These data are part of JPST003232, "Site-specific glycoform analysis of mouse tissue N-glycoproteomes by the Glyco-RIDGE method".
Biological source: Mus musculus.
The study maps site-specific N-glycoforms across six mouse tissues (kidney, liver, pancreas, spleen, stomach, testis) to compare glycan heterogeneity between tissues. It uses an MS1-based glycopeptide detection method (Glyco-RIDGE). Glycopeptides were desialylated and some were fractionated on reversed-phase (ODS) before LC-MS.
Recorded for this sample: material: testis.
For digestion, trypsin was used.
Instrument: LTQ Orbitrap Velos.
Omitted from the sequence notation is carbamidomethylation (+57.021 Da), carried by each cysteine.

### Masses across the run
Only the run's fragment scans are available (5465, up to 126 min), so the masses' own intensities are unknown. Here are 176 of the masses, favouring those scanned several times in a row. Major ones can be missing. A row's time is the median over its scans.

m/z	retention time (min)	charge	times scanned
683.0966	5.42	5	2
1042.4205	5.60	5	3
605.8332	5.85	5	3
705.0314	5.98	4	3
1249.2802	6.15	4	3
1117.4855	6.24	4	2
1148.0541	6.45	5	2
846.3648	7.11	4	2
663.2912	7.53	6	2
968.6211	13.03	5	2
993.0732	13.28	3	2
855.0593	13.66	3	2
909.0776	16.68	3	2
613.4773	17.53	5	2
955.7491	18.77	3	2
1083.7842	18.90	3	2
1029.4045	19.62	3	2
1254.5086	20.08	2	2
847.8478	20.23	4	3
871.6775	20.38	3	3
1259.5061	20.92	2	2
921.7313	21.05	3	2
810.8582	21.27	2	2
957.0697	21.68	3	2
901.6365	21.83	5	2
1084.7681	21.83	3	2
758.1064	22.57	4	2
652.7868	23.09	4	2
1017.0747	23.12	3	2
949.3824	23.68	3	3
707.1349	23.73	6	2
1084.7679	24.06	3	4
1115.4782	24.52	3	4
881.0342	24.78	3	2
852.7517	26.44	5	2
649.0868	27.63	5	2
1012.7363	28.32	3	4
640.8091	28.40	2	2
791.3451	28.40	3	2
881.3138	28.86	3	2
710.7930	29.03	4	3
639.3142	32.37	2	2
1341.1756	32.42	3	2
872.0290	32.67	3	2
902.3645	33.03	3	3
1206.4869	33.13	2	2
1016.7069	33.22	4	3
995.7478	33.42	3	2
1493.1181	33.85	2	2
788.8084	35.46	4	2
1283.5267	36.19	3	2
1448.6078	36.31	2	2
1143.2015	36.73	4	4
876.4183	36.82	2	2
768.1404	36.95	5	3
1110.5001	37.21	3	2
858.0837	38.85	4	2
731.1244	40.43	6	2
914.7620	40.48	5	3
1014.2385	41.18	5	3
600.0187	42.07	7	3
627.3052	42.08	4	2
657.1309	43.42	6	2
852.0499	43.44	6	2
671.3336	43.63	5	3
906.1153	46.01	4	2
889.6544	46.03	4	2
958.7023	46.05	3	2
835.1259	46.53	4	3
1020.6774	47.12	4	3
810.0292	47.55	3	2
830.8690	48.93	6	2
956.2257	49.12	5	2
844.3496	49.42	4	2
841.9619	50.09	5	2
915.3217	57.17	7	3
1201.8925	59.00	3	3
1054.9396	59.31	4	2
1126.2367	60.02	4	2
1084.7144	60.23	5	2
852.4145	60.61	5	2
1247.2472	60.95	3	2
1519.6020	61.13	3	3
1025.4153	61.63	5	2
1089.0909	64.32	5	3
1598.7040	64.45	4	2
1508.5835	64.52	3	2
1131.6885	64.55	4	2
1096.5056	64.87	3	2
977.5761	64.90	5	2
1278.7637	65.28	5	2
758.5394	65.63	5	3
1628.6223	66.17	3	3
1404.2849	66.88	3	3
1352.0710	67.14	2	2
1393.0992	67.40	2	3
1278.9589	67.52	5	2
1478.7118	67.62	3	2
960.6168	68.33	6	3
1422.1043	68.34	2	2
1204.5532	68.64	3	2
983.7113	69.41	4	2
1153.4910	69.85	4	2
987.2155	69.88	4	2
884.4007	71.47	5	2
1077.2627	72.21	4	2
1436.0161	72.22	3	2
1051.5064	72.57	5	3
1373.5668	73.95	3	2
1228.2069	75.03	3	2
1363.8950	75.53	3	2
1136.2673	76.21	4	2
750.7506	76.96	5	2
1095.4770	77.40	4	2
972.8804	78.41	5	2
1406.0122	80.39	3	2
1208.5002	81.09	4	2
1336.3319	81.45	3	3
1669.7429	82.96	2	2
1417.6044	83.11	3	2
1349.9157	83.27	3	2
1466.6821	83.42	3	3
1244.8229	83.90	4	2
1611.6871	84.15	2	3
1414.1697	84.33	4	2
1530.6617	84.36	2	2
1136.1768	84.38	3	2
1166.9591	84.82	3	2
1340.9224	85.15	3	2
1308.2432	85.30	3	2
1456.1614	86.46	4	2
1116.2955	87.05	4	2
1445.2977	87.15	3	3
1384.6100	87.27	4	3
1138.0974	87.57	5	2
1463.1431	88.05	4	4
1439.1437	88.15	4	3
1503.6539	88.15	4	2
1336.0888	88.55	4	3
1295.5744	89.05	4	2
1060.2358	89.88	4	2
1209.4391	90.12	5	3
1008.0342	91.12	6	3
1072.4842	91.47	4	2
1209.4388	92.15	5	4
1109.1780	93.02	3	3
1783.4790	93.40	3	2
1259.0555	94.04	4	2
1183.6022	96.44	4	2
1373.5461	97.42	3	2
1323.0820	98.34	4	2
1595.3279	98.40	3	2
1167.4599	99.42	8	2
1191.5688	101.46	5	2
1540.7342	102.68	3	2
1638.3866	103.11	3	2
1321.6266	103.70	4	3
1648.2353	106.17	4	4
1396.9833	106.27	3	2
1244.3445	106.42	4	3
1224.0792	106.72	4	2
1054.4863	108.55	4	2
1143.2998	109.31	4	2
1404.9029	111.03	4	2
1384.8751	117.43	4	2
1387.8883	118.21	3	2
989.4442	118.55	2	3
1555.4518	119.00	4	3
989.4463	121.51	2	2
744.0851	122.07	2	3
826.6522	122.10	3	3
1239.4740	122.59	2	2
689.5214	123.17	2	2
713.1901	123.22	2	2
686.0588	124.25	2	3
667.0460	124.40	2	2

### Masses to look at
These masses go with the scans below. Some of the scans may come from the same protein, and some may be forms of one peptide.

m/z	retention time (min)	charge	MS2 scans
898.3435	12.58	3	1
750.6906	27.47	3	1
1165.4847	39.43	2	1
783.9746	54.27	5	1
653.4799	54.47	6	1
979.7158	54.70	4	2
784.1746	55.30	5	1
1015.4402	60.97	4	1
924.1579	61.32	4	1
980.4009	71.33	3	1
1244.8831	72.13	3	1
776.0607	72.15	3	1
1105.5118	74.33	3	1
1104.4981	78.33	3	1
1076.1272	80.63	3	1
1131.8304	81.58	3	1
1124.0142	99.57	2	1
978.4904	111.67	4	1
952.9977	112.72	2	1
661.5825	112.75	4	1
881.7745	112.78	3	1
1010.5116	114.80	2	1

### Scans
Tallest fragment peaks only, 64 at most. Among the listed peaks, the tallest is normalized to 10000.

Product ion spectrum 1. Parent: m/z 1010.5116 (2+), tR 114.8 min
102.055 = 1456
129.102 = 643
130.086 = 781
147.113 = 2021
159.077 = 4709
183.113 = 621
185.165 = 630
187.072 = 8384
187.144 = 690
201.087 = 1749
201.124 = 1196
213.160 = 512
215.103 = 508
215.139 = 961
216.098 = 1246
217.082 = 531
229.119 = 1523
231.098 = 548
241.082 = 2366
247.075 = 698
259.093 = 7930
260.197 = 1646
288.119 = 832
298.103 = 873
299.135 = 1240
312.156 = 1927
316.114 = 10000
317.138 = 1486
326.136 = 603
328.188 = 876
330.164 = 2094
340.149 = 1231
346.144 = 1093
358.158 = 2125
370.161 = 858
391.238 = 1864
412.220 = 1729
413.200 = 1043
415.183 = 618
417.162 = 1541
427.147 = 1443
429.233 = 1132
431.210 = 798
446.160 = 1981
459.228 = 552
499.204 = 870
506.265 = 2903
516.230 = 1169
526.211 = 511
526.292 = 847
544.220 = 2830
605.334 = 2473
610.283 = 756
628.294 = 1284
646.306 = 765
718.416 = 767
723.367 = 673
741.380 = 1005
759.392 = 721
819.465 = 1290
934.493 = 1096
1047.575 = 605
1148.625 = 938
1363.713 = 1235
Peptide candidates:
1. DAEEVISQTIDTIVDMIK	99%
Source protein: Collagen alpha-1(VI) chain (Col6a1, Q04857)
Marked peaks: y1 +K = 147.113, y2 +I = 260.197, y3 +M = 391.238, y4 +D = 506.265, y5 +V = 605.334, y6 +I = 718.416, y7 +T = 819.465, y8 +D = 934.493, y9 +I = 1047.575, y10 +T = 1148.625, y12 +SQ = 1363.713, b2 +DA = 187.072, b3 +E = 316.114, b5 +EV = 544.220, y1-18 = 129.102, y1-17 = 130.086, b3-18 = 298.103, b4-18 = 427.147, b5-18 = 526.211, a2 = 159.077, a3 = 288.119, a5 = 516.230, internal IS-18 = 183.113, internal VI-28 = 185.165, internal TI-28 = 187.144, internal AE = 201.087, internal IS = 201.124, internal VI = 213.160, internal VD = 215.103, internal TI = 215.139, internal SQ = 216.098, internal DT = 217.082, internal EV = 229.119, internal EE-28 = 231.098, internal EE-18 = 241.082, internal DM = 247.075, internal EE = 259.093, internal TID-18 = 312.156, internal IVD = 328.188, internal TID = 330.164, internal EEV-18 = 340.149, internal VDM = 346.144, internal EEV = 358.158, internal EVIS = 429.233, internal IVDM = 459.228, immonium E = 102.055

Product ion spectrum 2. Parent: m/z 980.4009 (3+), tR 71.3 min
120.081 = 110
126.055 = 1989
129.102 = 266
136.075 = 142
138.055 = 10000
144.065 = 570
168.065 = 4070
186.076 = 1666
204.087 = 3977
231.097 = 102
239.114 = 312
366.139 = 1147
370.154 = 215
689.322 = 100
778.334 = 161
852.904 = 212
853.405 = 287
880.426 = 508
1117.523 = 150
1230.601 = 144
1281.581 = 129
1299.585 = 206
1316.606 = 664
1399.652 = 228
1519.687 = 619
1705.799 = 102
Peptide candidates:
1. THMFN(+1622.58)FTSGFK	90%
Source protein: Complement component C8 beta chain (C8b, Q8BH35)
Marked peaks: b2 +TH = 239.114, b3 +M = 370.154, b6 +FNF = 778.334, y1-18 = 129.102, ox HexNAc fragment = 138.055, ox HexNAc fragment = 144.065, ox HexNAc-2H2O = 168.065, ox HexNAc-H2O = 186.076, ox HexNAc = 204.087, ox HexHexNAc = 366.139, Y0 = 1316.606, Y1 = 1519.687, immonium F = 120.081

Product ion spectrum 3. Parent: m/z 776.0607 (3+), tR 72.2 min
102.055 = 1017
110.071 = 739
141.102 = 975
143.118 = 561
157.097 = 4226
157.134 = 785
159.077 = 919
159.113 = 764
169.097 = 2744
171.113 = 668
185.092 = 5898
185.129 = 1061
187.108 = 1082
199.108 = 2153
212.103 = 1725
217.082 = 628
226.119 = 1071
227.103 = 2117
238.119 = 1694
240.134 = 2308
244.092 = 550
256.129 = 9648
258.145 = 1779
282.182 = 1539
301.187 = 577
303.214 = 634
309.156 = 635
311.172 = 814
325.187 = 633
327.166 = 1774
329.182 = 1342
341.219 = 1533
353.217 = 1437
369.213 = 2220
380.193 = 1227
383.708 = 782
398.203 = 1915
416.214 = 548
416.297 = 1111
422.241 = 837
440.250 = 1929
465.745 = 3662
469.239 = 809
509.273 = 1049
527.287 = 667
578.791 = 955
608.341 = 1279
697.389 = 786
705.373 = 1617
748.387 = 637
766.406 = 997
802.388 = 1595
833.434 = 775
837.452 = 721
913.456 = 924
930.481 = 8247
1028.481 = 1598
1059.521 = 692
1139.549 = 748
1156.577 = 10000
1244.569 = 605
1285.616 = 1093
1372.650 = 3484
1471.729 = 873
Peptide candidates:
1. SPALASVASAVSEPEPQCELRK	99%
Source protein: Family with sequence similarity 8, member A1 (Fam8a1, Q3URQ4)
Marked peaks: y2 +RK = 303.214, y3 +L = 416.297, y5 +CE = 705.373, y6 +Q = 833.434, y7 +P = 930.481, y7(2+) = 465.745, y8 +E = 1059.521, y9 +P = 1156.577, y9(2+) = 578.791, y10 +E = 1285.616, y11 +S = 1372.650, y12 +V = 1471.729, b2 +SP = 185.092, b3 +A = 256.129, b4 +L = 369.213, b5 +A = 440.250, b6 +S = 527.287, b8 +VA = 697.389, y7-17 = 913.456, y9-17 = 1139.549, b3-18 = 238.119, b5-18 = 422.241, b6-18 = 509.273, b7-18 = 608.341, b9-18 = 766.406, b10-18 = 837.452, a2 = 157.097, a4 = 341.219, internal PA-28 = 141.102, internal VA-28 = 143.118, internal AL-28 = 157.134, internal AS = 159.077, internal SV-28 = 159.113, internal PA = 169.097, internal VA = 171.113, internal AL = 185.129, internal SV = 187.108, internal EP-28 = 199.108, internal SE = 217.082, internal PQ = 226.119, internal EP = 227.103, internal ASV-18 = 240.134, internal ASV = 258.145, internal PAL = 282.182, internal ASVA = 329.182, internal PALA = 353.217, immonium E = 102.055

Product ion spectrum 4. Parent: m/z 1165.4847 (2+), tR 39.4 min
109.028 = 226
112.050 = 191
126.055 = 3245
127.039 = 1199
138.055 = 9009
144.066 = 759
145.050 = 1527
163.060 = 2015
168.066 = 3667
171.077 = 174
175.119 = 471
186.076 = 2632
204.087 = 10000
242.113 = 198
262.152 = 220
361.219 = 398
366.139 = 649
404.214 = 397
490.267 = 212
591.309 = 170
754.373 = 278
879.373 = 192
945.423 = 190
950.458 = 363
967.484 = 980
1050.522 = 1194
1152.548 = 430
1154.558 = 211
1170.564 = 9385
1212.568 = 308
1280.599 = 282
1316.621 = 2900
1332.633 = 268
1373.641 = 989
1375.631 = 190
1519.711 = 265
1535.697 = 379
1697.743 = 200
Peptide candidates:
1. VN(+1362.48)YTEVSR	90%
Source protein: Alpha-N-acetylgalactosaminidase (Naga, Q9QWR8)
Marked peaks: y1 +R = 175.119, y2 +S = 262.152, y3 +V = 361.219, y4 +E = 490.267, y5 +T = 591.309, y6 +Y = 754.373, ox HexNAc fragment = 138.055, ox HexNAc fragment = 144.066, ox HexNAc-2H2O = 168.066, ox HexNAc-H2O = 186.076, ox HexNAc = 204.087, ox HexHexNAc = 366.139, Y0 = 967.484, Y1 = 1170.564, Y1+Fuc = 1316.621, Y2 = 1373.641, Y2+Fuc = 1519.711, Y3 = 1535.697, Y4 = 1697.743

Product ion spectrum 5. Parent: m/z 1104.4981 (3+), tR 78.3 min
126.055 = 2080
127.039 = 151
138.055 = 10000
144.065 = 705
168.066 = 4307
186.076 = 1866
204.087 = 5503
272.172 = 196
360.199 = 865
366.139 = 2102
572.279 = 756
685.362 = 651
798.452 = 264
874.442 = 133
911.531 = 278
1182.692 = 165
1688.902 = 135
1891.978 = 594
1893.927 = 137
Peptide candidates:
1. YTGN(+1622.58)ASALLILPDQGR	90%
Source protein: Serine protease inhibitor A3K (Serpina3k, P07759)
Marked peaks: y3 +QGR = 360.199, y5 +PD = 572.279, y6 +L = 685.362, y7 +I = 798.452, y8 +L = 911.531, y11 +SAL = 1182.692, ox HexNAc fragment = 138.055, ox HexNAc fragment = 144.065, ox HexNAc-2H2O = 168.066, ox HexNAc-H2O = 186.076, ox HexNAc = 204.087, ox HexHexNAc = 366.139, Y0 = 1688.902, Y1 = 1891.978

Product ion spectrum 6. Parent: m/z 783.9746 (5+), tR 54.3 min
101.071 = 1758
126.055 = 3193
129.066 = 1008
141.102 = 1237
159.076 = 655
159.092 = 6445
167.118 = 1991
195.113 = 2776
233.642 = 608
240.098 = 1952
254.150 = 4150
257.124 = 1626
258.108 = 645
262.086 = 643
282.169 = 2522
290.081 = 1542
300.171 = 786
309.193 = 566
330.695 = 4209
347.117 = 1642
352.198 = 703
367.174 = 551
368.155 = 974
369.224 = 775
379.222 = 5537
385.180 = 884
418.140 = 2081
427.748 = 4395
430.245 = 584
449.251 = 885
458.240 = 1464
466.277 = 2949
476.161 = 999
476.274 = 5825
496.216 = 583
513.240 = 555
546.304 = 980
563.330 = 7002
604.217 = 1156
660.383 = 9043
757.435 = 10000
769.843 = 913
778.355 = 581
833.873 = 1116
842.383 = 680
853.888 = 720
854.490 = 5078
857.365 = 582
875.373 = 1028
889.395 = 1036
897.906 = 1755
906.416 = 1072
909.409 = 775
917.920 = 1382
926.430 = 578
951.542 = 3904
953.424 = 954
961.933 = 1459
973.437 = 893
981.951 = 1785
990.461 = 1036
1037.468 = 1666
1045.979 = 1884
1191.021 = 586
Peptide candidates:
1. GTIWCEQPAPSSSHQHQHQQQQQQQPPPPPPPPR	90%
Source protein: Testis specific basic protein (Tsbp1, Q3V0M8)
Marked peaks: y3 +PPR = 369.224, y4 +P = 466.277, y4(2+) = 233.642, y5 +P = 563.330, y5(2+) = 282.169, y6 +P = 660.383, y6(2+) = 330.695, y7 +P = 757.435, y7(2+) = 379.222, y8 +P = 854.490, y8(2+) = 427.748, y9 +P = 951.542, y9(2+) = 476.274, b2 +GT = 159.076, b4 +IW = 458.240, b7 +CEQ = 875.373, b14(2+) = 769.843, b15(2+) +Q = 833.873, y3-17 = 352.198, y4-17 = 449.251, y5-17 = 546.304, b3-18 = 254.150, b7-18 = 857.365, a4 = 430.245, internal PP-28 = 167.118, internal PP = 195.113, internal EQ-18 = 240.098, internal QQ = 257.124, internal EQ = 258.108, internal CE-28 = 262.086, internal CE = 290.081, internal IW = 300.171, internal WC = 347.117, internal QQQ = 385.180, internal CEQ = 418.140, internal WCE = 476.161, internal PSSSH = 496.216, internal QQQQ = 513.240, internal WCEQ = 604.217, immonium Q = 101.071, immonium W = 159.092

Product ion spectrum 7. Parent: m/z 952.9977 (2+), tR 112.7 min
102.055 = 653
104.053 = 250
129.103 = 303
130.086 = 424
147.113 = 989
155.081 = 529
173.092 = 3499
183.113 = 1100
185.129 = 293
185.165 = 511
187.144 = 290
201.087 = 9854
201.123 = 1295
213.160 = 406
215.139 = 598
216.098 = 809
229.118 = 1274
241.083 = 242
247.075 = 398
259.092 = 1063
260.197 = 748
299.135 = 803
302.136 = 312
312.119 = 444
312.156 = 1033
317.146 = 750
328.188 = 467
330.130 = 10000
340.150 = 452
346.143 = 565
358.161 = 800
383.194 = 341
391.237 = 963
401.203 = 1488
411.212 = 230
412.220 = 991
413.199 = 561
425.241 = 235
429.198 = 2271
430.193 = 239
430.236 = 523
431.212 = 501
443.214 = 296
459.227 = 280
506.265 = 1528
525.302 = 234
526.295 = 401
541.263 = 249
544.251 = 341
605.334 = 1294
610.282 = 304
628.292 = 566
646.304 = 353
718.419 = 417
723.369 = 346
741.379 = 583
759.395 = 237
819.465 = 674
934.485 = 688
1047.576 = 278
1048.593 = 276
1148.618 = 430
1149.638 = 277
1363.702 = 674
Relative to scan 1, this peptide measures about 115.03 Da lighter. Recurring here: scan 1's y3, y4, y5, y6, y7, y8, y9 and y10. Shifted by that mass: scan 1's b3 to 201.087 (b2 here), b5 to 429.198 (b4 here).
Peptide candidates:
1. AEEVISQTIDTIVDMIK	99%
Source protein: Collagen alpha-1(VI) chain (Col6a1, Q04857)
Marked peaks: y1 +K = 147.113, y2 +I = 260.197, y3 +M = 391.237, y4 +D = 506.265, y5 +V = 605.334, y6 +I = 718.419, y7 +T = 819.465, y8 +D = 934.485, y9 +I = 1047.576, y10 +T = 1148.618, b2 +AE = 201.087, b3 +E = 330.130, b4 +V = 429.198, y1-18 = 129.103, y1-17 = 130.086, b3-18 = 312.119, a2 = 173.092, a3 = 302.136, a4 = 401.203, internal IS-18 = 183.113, internal VI-28 = 185.165, internal TI-28 = 187.144, internal IS = 201.123, internal VI = 213.160, internal TI = 215.139, internal SQ = 216.098, internal EV = 229.118, internal EE-18 = 241.083, internal DM = 247.075, internal EE = 259.092, internal SQT-18 = 299.135, internal SQT = 317.146, internal IVD = 328.188, internal EEV-18 = 340.150, internal VDM = 346.143, internal EEV = 358.161, internal TIDT = 431.212, internal IVDM = 459.227, immonium E = 102.055, immonium M = 104.053

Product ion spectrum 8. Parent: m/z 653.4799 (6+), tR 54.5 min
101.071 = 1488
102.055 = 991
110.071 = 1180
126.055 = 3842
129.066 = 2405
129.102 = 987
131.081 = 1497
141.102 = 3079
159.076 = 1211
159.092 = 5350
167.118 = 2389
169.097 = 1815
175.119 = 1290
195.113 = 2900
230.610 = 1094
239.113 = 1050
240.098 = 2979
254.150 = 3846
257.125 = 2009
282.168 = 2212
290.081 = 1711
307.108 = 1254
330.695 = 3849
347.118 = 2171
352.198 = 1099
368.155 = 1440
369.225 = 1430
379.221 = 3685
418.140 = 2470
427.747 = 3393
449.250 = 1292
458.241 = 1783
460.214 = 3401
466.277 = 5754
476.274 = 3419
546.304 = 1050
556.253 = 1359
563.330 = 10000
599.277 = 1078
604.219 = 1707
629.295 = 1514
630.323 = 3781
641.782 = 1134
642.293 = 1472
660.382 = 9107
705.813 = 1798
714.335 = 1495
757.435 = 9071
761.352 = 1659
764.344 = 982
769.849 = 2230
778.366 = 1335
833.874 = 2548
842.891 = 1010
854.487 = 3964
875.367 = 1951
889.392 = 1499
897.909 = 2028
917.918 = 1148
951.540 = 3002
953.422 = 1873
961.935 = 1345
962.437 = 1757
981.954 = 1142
Same neutral mass as scan 6, at another charge and at about the same time. Recurring here: that scan's y6, y6(2+), y7, y7(2+), y8, y8(2+), y9 and y9(2+).
Peptide candidates:
1. GTIWCEQPAPSSSHQHQHQQQQQQQPPPPPPPPR	90%
Source protein: Testis specific basic protein (Tsbp1, Q3V0M8)
Marked peaks: y1 +R = 175.119, y3 +PP = 369.225, y4 +P = 466.277, y5 +P = 563.330, y5(2+) = 282.168, y6 +P = 660.382, y6(2+) = 330.695, y7 +P = 757.435, y7(2+) = 379.221, y8 +P = 854.487, y8(2+) = 427.747, y9 +P = 951.540, y9(2+) = 476.274, b2 +GT = 159.076, b4 +IW = 458.241, b7 +CEQ = 875.367, b15(2+) = 833.874, y3-17 = 352.198, y4-17 = 449.250, y5-17 = 546.304, b3-18 = 254.150, a2 = 131.081, internal PA-28 = 141.102, internal PP-28 = 167.118, internal PA = 169.097, internal PP = 195.113, internal QQ = 257.125, internal CE = 290.081, internal WC = 347.118, internal CEQ = 418.140, internal WCEQ = 604.219, immonium Q = 101.071, immonium E = 102.055, immonium H = 110.071, immonium W = 159.092

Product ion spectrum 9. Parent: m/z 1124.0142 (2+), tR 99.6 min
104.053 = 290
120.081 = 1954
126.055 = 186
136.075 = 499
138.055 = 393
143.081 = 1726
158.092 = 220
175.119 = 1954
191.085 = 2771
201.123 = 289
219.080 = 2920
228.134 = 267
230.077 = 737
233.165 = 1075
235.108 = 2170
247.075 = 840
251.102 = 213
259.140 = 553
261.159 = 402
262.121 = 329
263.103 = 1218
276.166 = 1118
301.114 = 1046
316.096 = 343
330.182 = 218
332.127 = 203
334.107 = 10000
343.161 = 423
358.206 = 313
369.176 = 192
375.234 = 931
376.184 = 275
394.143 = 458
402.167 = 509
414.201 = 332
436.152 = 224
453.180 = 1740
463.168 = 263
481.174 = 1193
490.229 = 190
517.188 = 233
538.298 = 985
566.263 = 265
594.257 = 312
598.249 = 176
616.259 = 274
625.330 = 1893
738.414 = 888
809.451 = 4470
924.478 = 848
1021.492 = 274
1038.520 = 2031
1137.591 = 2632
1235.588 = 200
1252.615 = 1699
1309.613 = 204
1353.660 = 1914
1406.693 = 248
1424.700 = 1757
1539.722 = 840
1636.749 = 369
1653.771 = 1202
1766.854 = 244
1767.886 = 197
Peptide candidates:
1. SMDFINDATDVNDALSYVTR	99%
Source protein: Collagen alpha-1(VI) chain (Col6a1, Q04857)
Marked peaks: y1 +R = 175.119, y2 +T = 276.166, y3 +V = 375.234, y4 +Y = 538.298, y5 +S = 625.330, y6 +L = 738.414, y7 +A = 809.451, y8 +D = 924.478, y9 +N = 1038.520, y10 +V = 1137.591, y11 +D = 1252.615, y12 +T = 1353.660, y13 +A = 1424.700, y14 +D = 1539.722, y15 +N = 1653.771, y16 +I = 1766.854, b2 +SM = 219.080, b3 +D = 334.107, b4 +F = 481.174, b5 +I = 594.257, y1-17 = 158.092, y2-17 = 259.140, y3-17 = 358.206, y9-17 = 1021.492, y11-17 = 1235.588, y13-18 = 1406.693, y15-17 = 1636.749, b3-18 = 316.096, b4-18 = 463.168, a2 = 191.085, a4 = 453.180, a5 = 566.263, internal LS = 201.123, internal IN = 228.134, internal ND = 230.077, internal FI-28 = 233.165, internal DF-28 = 235.108, internal MD = 247.075, internal SY = 251.102, internal FI = 261.159, internal DF = 263.103, internal NDA = 301.114, internal IND = 343.161, internal DFI = 376.184, internal MDF = 394.143, internal INDA = 414.201, internal DFIN = 490.229, immonium M = 104.053, immonium F = 120.081, immonium Y = 136.075

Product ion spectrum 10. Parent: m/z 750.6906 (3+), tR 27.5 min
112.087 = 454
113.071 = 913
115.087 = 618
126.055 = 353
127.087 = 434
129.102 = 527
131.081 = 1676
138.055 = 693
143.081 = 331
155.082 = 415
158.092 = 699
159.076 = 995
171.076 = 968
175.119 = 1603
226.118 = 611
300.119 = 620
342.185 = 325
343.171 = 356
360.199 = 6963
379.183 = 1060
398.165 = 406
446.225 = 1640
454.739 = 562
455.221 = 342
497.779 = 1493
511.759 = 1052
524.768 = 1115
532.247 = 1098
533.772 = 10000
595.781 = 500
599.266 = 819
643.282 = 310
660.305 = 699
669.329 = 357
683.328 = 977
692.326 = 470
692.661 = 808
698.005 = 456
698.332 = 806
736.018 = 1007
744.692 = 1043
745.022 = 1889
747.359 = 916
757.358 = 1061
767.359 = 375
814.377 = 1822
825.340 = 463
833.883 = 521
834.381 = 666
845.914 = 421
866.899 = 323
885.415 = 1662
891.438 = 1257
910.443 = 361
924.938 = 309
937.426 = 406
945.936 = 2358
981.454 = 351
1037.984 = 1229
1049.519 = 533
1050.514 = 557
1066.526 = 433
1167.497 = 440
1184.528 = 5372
Peptide candidates:
1. GTP(+15.99)GVRGPRGDP(+15.99)GEAGPQGDQGR	35%
Source protein: Collagen alpha-1(VI) chain (Col6a1, Q04857), if the peptide is right
Marked peaks: y1 +R = 175.119, y3 +QG = 360.199, y5 +GD = 532.247, y6 +Q = 660.305, y7 +P = 757.358, y7(2+) = 379.183, y8 +G = 814.377, y9 +A = 885.415, y12 +P(+15.99)GE = 1184.528, y17(2+) = 833.883, y21(3+) = 698.005, b2 +GT = 159.076, b11(2+) = 533.772, b14(2+) +P(+15.99)GE = 683.328, b16(2+) +AG = 747.359, b20(2+) = 945.936, y1-17 = 158.092, y3-17 = 343.171, y6-17 = 643.282, y12-17 = 1167.497, y20-17(2+) = 981.454, y21-17(2+) = 1037.984, b11-17 = 1049.519, b11-18(2+) = 524.768, b20-17(2+) = 937.426, a2 = 131.081, parent-18(3+) = 744.692, parent-17(3+) = 745.022, internal GP-28 = 127.087, internal P(+15.99)G-28 = 143.081, internal GP = 155.082, internal P(+15.99)G = 171.076, internal PQ = 226.118, internal P(+15.99)GE = 300.119, internal PQGD = 398.165, immonium R-17 = 112.087, y17(2+) M+1 = 834.381, b11-17 M+1 = 1050.514

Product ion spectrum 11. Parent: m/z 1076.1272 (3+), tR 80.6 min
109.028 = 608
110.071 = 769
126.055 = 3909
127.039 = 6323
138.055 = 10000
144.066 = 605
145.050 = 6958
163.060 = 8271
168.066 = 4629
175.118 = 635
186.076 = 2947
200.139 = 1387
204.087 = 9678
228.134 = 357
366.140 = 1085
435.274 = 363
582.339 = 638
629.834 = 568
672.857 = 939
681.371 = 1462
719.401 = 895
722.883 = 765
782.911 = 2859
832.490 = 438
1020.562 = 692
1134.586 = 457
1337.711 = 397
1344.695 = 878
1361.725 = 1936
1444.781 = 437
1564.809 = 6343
Peptide candidates:
1. NIN(+1864.63)STLHFFIR	90%
Source protein: Cystatin-like 1 (Cstl1, Q80Y72)
Marked peaks: y1 +R = 175.118, y3 +FI = 435.274, y4 +F = 582.339, y5 +H = 719.401, y6 +L = 832.490, y8 +ST = 1020.562, y9 +N = 1134.586, b2 +NI = 228.134, a2 = 200.139, ox HexNAc fragment = 138.055, ox HexNAc fragment = 144.066, ox HexNAc-2H2O = 168.066, ox HexNAc-H2O = 186.076, ox HexNAc = 204.087, ox HexHexNAc = 366.140, Y0(2+) = 681.371, Y1(2+) = 782.911, Y0 = 1361.725, Y1 = 1564.809, immonium H = 110.071

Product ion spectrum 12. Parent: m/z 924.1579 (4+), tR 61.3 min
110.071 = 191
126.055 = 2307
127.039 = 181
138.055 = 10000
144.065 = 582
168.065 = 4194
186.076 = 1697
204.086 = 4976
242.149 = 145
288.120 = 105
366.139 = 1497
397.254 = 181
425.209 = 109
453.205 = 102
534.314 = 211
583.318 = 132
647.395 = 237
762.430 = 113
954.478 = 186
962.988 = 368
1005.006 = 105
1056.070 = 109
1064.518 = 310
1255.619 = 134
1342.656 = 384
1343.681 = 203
Peptide candidates:
1. LQNNISYQMADIHHLK carrying about 1769 Da of N-glycan of unsettled composition	90%
Source protein: Protein GOLM2 (Golm2, Q6P2L7)
Marked peaks: y3 +HLK = 397.254, y4 +H = 534.314, y5 +I = 647.395, y6 +D = 762.430, y10 = 1255.619, y11 +S = 1342.656, b2 +LQ = 242.149, b5 +NNI = 583.318, b4-17 = 453.205, ox HexNAc fragment = 138.055, ox HexNAc fragment = 144.065, ox HexNAc-2H2O = 168.065, ox HexNAc-H2O = 186.076, ox HexNAc = 204.086, ox HexHexNAc = 366.139, Y0(2+) = 962.988, Y1(2+) = 1064.518, immonium H = 110.071

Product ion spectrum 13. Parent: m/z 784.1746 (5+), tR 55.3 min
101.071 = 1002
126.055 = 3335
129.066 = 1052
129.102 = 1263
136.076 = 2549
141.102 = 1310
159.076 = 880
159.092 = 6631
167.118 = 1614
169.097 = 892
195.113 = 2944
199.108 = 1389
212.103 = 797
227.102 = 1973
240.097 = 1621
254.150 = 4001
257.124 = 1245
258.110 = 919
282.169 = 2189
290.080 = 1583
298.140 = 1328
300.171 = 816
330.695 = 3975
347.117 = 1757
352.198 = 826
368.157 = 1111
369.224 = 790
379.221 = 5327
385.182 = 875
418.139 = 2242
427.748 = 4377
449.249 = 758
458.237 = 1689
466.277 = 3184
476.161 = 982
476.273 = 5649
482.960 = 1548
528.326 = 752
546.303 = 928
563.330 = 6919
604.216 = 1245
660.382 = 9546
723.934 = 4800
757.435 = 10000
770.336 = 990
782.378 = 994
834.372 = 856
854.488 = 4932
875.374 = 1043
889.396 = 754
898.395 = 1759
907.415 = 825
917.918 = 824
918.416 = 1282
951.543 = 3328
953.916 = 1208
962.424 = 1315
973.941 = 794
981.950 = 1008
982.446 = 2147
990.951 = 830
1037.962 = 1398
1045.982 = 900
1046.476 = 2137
Peptide candidates:
1. GTIWCEQPAPSSSHQHQHQQQQQQQPPPPPPPPR selected as M+1	85%
Source protein: Testis specific basic protein (Tsbp1, Q3V0M8)
Marked peaks: y3 +PPR = 369.224, y4 +P = 466.277, y5 +P = 563.330, y5(2+) = 282.169, y6 +P = 660.382, y6(2+) = 330.695, y7 +P = 757.435, y7(2+) = 379.221, y8 +P = 854.488, y8(2+) = 427.748, y9 +P = 951.543, y9(2+) = 476.273, b2 +GT = 159.076, b4 +IW = 458.237, b7 +CEQ = 875.374, y3-17 = 352.198, y4-17 = 449.249, y5-17 = 546.303, b3-18 = 254.150, internal PA-28 = 141.102, internal PP-28 = 167.118, internal PA = 169.097, internal PP = 195.113, internal EQ-18 = 240.097, internal QQ = 257.124, internal EQ = 258.110, internal CE = 290.080, internal IW = 300.171, internal WC = 347.117, internal QQQ = 385.182, internal CEQ = 418.139, internal WCE = 476.161, internal WCEQ = 604.216, immonium Q = 101.071, immonium W = 159.092

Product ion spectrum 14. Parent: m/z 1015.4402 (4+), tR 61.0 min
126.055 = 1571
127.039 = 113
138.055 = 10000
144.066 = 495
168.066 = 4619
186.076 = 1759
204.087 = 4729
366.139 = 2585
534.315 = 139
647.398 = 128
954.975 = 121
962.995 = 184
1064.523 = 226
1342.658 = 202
Peptide candidates:
1. LQNNISYQMADIHHLK, glycosylated (about 2134 Da of glycan, composition uncertain)	90%
Source protein: Protein GOLM2 (Golm2, Q6P2L7)
Marked peaks: y4 = 534.315, y5 +I = 647.398, y11 = 1342.658, ox HexNAc fragment = 138.055, ox HexNAc fragment = 144.066, ox HexNAc-2H2O = 168.066, ox HexNAc-H2O = 186.076, ox HexNAc = 204.087, ox HexHexNAc = 366.139, Y0(2+) = 962.995, Y1(2+) = 1064.523

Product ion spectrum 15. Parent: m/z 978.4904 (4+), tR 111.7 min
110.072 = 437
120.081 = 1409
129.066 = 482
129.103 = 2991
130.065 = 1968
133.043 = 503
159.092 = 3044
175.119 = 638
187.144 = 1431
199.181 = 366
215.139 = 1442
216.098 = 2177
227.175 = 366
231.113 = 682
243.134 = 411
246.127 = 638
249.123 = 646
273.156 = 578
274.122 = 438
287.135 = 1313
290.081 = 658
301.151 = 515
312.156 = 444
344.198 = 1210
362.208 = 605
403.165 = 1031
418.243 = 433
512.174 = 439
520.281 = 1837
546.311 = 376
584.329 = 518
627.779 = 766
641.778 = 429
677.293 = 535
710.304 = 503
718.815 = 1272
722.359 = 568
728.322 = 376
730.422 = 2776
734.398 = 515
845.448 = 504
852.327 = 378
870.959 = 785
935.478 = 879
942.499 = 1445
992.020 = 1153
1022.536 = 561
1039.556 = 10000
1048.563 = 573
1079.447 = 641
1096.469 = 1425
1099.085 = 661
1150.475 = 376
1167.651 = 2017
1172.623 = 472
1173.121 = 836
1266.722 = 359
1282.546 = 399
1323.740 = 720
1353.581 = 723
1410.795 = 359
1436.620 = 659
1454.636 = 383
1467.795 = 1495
Peptide candidates:
1. TNAANIHSGDDWATLFTLLECIGSGVKPPDALQATAR	99%
Source protein: Golgi-specific brefeldin A-resistance guanine nucleotide exchange factor 1 (Gbf1, Q6DFZ1)
Marked peaks: y1 +R = 175.119, y4 +ATA = 418.243, y7 +ALQ = 730.422, y8 +D = 845.448, y9 +P = 942.499, y10 +P = 1039.556, y10(2+) = 520.281, y11 +K = 1167.651, y11(2+) = 584.329, y12 +V = 1266.722, y13 +G = 1323.740, y15 +GS = 1467.795, y15(2+) = 734.398, y17(2+) +CI = 870.959, y18(2+) +E = 935.478, y19(2+) +L = 992.020, y20(2+) +L = 1048.563, y21(2+) +T = 1099.085, y22(2+) +F = 1172.623, b2 +TN = 216.098, b3 +A = 287.135, b7 = 722.359, b11 = 1096.469, b12 +W = 1282.546, b12(2+) = 641.778, b13 +A = 1353.581, b13(2+) = 677.293, b14 +T = 1454.636, y10-17 = 1022.536, b11-17 = 1079.447, b14-18 = 1436.620, b14-18(2+) = 718.815, internal TL-28 = 187.144, internal LL-28 = 199.181, internal TL = 215.139, internal LL = 227.175, internal FT-18 = 231.113, internal LE = 243.134, internal CI-28 = 246.127, internal FT = 249.123, internal CI = 274.122, internal EC = 290.081, internal QAT = 301.151, internal TLF-18 = 344.198, internal TLF = 362.208, internal LEC = 403.165, immonium H = 110.072, immonium F = 120.081, immonium C(cam) = 133.043, immonium W = 159.092, y22(2+) M+1 = 1173.121

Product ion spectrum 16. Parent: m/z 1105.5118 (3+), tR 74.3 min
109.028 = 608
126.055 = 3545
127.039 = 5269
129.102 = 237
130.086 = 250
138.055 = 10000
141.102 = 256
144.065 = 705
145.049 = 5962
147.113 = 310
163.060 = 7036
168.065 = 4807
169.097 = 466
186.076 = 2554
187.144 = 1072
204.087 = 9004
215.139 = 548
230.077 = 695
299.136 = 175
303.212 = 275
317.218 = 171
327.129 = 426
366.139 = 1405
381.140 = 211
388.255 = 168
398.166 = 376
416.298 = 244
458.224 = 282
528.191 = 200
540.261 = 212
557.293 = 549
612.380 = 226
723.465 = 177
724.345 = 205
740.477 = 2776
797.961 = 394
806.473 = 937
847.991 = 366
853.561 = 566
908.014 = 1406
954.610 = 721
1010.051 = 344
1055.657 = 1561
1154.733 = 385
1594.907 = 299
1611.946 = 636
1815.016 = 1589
Peptide candidates:
1. TLEN(+1702.58)VTTLPNILRK	90%
Source protein: Phospholipase B1, membrane-associated (Plb1, Q3TTY0)
Marked peaks: y1 +K = 147.113, y2 +R = 303.212, y3 +L = 416.298, y6 +PNI = 740.477, y7 +L = 853.561, y8 +T = 954.610, y9 +T = 1055.657, y10 +V = 1154.733, b2 +TL = 215.139, b4 +EN = 458.224, b5 +V = 557.293, y1-18 = 129.102, y1-17 = 130.086, b5-17 = 540.261, a2 = 187.144, ox HexNAc fragment = 138.055, ox HexNAc fragment = 144.065, ox HexNAc-2H2O = 168.065, ox HexNAc-H2O = 186.076, ox HexNAc = 204.087, ox HexHexNAc = 366.139, ox Hex2HexNAc = 528.191, Y0(2+) = 806.473, Y1(2+) = 908.014, Y0 = 1611.946, Y1 = 1815.016

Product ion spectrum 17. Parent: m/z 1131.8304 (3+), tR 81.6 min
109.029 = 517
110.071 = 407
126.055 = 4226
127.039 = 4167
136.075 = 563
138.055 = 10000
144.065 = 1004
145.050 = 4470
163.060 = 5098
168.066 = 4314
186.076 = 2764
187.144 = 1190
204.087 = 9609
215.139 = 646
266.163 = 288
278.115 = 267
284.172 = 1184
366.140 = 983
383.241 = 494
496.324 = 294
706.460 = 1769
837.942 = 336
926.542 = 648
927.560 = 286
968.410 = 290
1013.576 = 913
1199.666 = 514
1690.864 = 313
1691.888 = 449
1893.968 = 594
Peptide candidates: no reliable match

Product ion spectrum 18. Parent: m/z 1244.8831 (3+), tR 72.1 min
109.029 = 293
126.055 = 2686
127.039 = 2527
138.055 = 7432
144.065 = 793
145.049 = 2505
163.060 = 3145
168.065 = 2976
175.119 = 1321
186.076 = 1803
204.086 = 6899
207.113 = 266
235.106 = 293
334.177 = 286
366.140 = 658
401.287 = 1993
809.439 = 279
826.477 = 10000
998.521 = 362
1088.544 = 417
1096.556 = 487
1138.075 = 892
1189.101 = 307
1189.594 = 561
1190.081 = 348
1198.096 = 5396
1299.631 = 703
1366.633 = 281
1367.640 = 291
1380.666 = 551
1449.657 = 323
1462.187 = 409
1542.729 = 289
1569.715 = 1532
Peptide candidates:
1. AYVFERN(+1540.53)QSVGDPNVDLIR	90%
Source protein: Lysosome membrane protein 2 (Scarb2, O35114)
Marked peaks: y1 +R = 175.119, y3 +LI = 401.287, y7 = 826.477, y9 +GD = 998.521, b2 +AY = 235.106, b3 +V = 334.177, b12 = 1366.633, y7-17 = 809.439, a2 = 207.113, ox HexNAc fragment = 138.055, ox HexNAc fragment = 144.065, ox HexNAc-2H2O = 168.065, ox HexNAc-H2O = 186.076, ox HexNAc = 204.086, ox HexHexNAc = 366.140, Y0(2+) = 1096.556, Y1(2+) = 1198.096, Y2(2+) = 1299.631, Y3(2+) = 1380.666, Y5(2+) = 1542.729, b12 M+1 = 1367.640

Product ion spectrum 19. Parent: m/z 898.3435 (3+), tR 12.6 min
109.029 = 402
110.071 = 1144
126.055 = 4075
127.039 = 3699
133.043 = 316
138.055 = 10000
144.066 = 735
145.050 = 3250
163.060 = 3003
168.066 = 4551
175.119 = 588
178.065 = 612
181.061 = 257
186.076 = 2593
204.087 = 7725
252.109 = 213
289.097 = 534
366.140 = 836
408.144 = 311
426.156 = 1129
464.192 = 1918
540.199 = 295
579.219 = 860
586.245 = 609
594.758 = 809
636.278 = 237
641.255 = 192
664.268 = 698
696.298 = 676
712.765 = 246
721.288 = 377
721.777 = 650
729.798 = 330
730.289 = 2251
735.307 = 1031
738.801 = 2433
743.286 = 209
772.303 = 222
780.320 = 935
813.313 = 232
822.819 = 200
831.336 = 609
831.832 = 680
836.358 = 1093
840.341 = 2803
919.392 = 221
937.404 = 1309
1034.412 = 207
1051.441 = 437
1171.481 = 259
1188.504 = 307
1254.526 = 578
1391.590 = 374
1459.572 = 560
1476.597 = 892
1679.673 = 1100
Peptide candidates:
1. CQHN(+1216.42)TTGVDCER	90%
Source protein: Laminin subunit gamma-3 (Lamc3, Q9R0B6)
Marked peaks: y1 +R = 175.119, y3 +CE = 464.192, y4 +D = 579.219, y6 +GV = 735.307, y7 +T = 836.358, y8 +T = 937.404, y9 +N = 1051.441, y10 +H = 1188.504, y10(2+) = 594.758, b2 +CQ = 289.097, b3 +H = 426.156, b4 +N = 540.199, y8-18 = 919.392, y9-17 = 1034.412, y10-17 = 1171.481, y10-17(2+) = 586.245, b3-18 = 408.144, a1 = 133.043, ox HexNAc fragment = 138.055, ox HexNAc fragment = 144.066, ox HexNAc-2H2O = 168.066, ox HexNAc-H2O = 186.076, ox HexNAc = 204.087, ox HexHexNAc = 366.140, Y0(2+) = 738.801, Y1(2+) = 840.341, Y0 = 1476.597, Y1 = 1679.673, internal HN = 252.109, immonium H = 110.071

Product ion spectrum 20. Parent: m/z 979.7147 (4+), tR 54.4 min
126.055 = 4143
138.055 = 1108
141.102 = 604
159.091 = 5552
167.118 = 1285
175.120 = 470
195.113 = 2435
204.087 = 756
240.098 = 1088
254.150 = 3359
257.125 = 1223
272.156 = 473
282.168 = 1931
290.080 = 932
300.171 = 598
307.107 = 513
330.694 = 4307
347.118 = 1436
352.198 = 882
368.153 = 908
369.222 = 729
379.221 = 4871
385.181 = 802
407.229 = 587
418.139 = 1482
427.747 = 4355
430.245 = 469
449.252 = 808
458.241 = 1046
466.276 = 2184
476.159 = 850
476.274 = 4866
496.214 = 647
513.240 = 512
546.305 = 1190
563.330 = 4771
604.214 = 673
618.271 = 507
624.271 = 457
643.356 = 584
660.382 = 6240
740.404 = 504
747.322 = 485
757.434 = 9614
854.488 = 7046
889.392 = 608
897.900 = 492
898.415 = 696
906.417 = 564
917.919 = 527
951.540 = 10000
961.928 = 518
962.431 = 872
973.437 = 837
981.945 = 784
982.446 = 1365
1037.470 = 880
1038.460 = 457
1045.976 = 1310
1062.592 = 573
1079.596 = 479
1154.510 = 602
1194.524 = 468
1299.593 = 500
Same neutral mass as scan 8, at another charge and at about the same time. The peaks in common include scan 8's y6, y6(2+), y7, y7(2+), y8, y8(2+), y9 and y9(2+).
Peptide candidates:
1. GTIWCEQPAPSSSHQHQHQQQQQQQPPPPPPPPR	90%
Source protein: Testis specific basic protein (Tsbp1, Q3V0M8)
Marked peaks: y1 +R = 175.120, y3 +PP = 369.222, y4 +P = 466.276, y5 +P = 563.330, y5(2+) = 282.168, y6 +P = 660.382, y6(2+) = 330.694, y7 +P = 757.434, y7(2+) = 379.221, y8 +P = 854.488, y8(2+) = 427.747, y9 +P = 951.540, y9(2+) = 476.274, y10 +Q = 1079.596, b4 = 458.241, b5 +C = 618.271, y3-17 = 352.198, y4-17 = 449.252, y5-17 = 546.305, y6-17 = 643.356, y7-17 = 740.404, b3-18 = 254.150, a4 = 430.245, internal PP-28 = 167.118, internal PP = 195.113, internal QQ = 257.125, internal CE = 290.080, internal IW = 300.171, internal WC = 347.118, internal QQQ = 385.181, internal CEQ = 418.139, internal WCE = 476.159, internal PSSSH = 496.214, internal QQQQ = 513.240, internal WCEQ = 604.214, internal PSSSHQ = 624.271, immonium W = 159.091

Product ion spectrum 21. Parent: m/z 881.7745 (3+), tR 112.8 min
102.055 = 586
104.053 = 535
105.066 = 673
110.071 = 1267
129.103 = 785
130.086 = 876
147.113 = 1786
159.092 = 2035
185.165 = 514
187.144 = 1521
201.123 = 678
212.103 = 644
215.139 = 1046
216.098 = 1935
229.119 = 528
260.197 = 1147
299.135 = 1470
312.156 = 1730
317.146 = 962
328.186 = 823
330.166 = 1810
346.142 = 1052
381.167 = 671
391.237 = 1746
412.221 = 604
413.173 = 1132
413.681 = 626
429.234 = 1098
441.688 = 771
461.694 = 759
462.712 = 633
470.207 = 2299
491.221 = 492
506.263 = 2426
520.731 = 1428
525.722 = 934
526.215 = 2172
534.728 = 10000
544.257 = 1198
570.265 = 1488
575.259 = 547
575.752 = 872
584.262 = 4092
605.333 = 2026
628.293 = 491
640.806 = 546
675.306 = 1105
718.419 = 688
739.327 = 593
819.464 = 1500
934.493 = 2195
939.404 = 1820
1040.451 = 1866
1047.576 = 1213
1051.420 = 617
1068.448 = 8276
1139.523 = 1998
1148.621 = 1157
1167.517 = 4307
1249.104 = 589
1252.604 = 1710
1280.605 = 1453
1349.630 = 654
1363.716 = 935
Relative to scan 1, the neutral mass is about 623.29 Da heavier. Recurring here: that scan's y4, y5, y6, y7, y8, y9, y10 and y12. Shifted by that mass: scan 1's b3 to 939.404 (b8 here), b5 to 1167.517 (b10 here).
Peptide candidates:
1. WGHSRDAEEVISQTIDTIVDMIK	99%
Source protein: Collagen alpha-1(VI) chain (Col6a1, Q04857)
Marked peaks: y1 +K = 147.113, y2 +I = 260.197, y3 +M = 391.237, y4 +D = 506.263, y5 +V = 605.333, y6 +I = 718.419, y7 +T = 819.464, y8 +D = 934.493, y9 +I = 1047.576, y10 +T = 1148.621, y12 +SQ = 1363.716, b3 +WGH = 381.167, b6 +SRD = 739.327, b8 +AE = 939.404, b8(2+) = 470.207, b9 +E = 1068.448, b9(2+) = 534.728, b10 +V = 1167.517, b10(2+) = 584.262, b11 +I = 1280.605, b11(2+) = 640.806, b22(2+) = 1249.104, y1-18 = 129.103, y1-17 = 130.086, b8-17(2+) = 461.694, b9-17 = 1051.420, b9-18(2+) = 525.722, b9-17(2+) = 526.215, b10-18(2+) = 575.259, b10-17(2+) = 575.752, b12-18 = 1349.630, a9 = 1040.451, a10 = 1139.523, a11 = 1252.604, internal TI-28 = 187.144, internal IS = 201.123, internal TI = 215.139, internal SQ = 216.098, internal EV = 229.119, internal SQT-18 = 299.135, internal TID-18 = 312.156, internal SQT = 317.146, internal IVD = 328.186, internal TID = 330.166, internal VDM = 346.142, internal EVIS = 429.234, immonium E = 102.055, immonium M = 104.053, immonium H = 110.071, immonium W = 159.092

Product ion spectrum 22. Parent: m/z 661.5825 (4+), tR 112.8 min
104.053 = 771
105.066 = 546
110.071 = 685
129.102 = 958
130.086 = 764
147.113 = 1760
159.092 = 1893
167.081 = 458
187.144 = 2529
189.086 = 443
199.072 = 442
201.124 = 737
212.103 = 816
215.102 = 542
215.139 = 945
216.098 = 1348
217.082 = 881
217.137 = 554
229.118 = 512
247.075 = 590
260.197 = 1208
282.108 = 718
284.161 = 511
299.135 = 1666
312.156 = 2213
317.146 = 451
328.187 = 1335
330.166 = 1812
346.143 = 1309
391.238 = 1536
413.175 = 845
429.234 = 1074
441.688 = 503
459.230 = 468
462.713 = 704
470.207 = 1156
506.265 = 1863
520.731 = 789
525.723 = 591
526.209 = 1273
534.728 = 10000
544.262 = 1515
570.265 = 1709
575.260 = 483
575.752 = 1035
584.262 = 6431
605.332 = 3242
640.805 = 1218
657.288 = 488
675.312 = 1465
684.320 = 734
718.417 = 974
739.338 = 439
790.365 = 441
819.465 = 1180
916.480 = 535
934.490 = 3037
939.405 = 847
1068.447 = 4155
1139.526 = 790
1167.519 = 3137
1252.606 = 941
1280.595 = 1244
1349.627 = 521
Same neutral mass as scan 21, at another charge and at about the same time. Recurring here: that scan's y1, y2, y3, y4, y5, y6, y7 and y8.
Peptide candidates:
1. WGHSRDAEEVISQTIDTIVDMIK	99%
Source protein: Collagen alpha-1(VI) chain (Col6a1, Q04857)
Marked peaks: y1 +K = 147.113, y2 +I = 260.197, y3 +M = 391.238, y4 +D = 506.265, y5 +V = 605.332, y6 +I = 718.417, y7 +T = 819.465, y8 +D = 934.490, b8 = 939.405, b8(2+) = 470.207, b9 +E = 1068.447, b9(2+) = 534.728, b10 +V = 1167.519, b10(2+) = 584.262, b11 +I = 1280.595, b11(2+) = 640.805, b12(2+) +S = 684.320, y1-18 = 129.102, y1-17 = 130.086, y8-18 = 916.480, b9-18(2+) = 525.723, b9-17(2+) = 526.209, b10-18(2+) = 575.260, b10-17(2+) = 575.752, b12-18 = 1349.627, b12-18(2+) = 675.312, b14-17(2+) = 790.365, a10 = 1139.526, a11 = 1252.606, internal TI-28 = 187.144, internal DT-28 = 189.086, internal DT-18 = 199.072, internal IS = 201.124, internal VD = 215.102, internal TI = 215.139, internal SQ = 216.098, internal DT = 217.082, internal EV = 229.118, internal DM = 247.075, internal SQT-18 = 299.135, internal TID-18 = 312.156, internal SQT = 317.146, internal IVD = 328.187, internal TID = 330.166, internal VDM = 346.143, internal EVIS = 429.234, internal IVDM = 459.230, immonium M = 104.053, immonium H = 110.071, immonium W = 159.092

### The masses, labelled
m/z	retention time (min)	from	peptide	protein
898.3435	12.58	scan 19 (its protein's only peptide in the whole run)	CQHN(+1216.42)TTGVDCER	Lamc3 (rests on one peptide)
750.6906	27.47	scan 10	GTP(+15.99)GVRGPRGDP(+15.99)GEAGPQGDQGR (only a guess)	Col6a1, if the peptide is right
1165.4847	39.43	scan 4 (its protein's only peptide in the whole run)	VN(+1362.48)YTEVSR	Naga (rests on one peptide)
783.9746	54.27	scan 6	GTIWCEQPAPSSSHQHQHQQQQQQQPPPPPPPPR	Tsbp1
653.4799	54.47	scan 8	GTIWCEQPAPSSSHQHQHQQQQQQQPPPPPPPPR	Tsbp1
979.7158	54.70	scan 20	GTIWCEQPAPSSSHQHQHQQQQQQQPPPPPPPPR	Tsbp1
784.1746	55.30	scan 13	GTIWCEQPAPSSSHQHQHQQQQQQQPPPPPPPPR selected as M+1	Tsbp1
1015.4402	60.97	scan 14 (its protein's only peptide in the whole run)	LQNNISYQMADIHHLK plus an N-glycan near 2134 Da; its composition is open	Golm2 (rests on one peptide)
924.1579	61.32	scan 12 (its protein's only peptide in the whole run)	LQNNISYQMADIHHLK, glycosylated (about 1769 Da of glycan, composition uncertain)	Golm2 (rests on one peptide)
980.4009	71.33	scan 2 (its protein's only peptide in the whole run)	THMFN(+1622.58)FTSGFK	C8b (rests on one peptide)
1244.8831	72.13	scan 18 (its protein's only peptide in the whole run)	AYVFERN(+1540.53)QSVGDPNVDLIR	Scarb2 (rests on one peptide)
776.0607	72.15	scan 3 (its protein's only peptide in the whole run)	SPALASVASAVSEPEPQCELRK	Fam8a1 (rests on one peptide)
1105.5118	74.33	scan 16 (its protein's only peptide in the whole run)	TLEN(+1702.58)VTTLPNILRK	Plb1 (rests on one peptide)
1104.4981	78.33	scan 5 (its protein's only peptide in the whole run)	YTGN(+1622.58)ASALLILPDQGR	Serpina3k (rests on one peptide)
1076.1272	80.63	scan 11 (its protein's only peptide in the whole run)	NIN(+1864.63)STLHFFIR	Cstl1 (rests on one peptide)
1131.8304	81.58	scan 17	not assigned	-
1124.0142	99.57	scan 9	SMDFINDATDVNDALSYVTR	Col6a1
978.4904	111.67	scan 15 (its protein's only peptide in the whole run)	TNAANIHSGDDWATLFTLLECIGSGVKPPDALQATAR	Gbf1 (rests on one peptide)
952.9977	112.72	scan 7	AEEVISQTIDTIVDMIK	Col6a1
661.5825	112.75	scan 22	WGHSRDAEEVISQTIDTIVDMIK	Col6a1
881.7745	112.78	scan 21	WGHSRDAEEVISQTIDTIVDMIK	Col6a1
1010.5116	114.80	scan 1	DAEEVISQTIDTIVDMIK	Col6a1

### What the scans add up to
- Scans 1, 7, 9, 21 and 22: 4 peptides of Collagen alpha-1(VI) chain (Col6a1, Q04857). These scans cover residues 217-239 and 903-922 of its 1025 residues. Scan 10 may belong here too.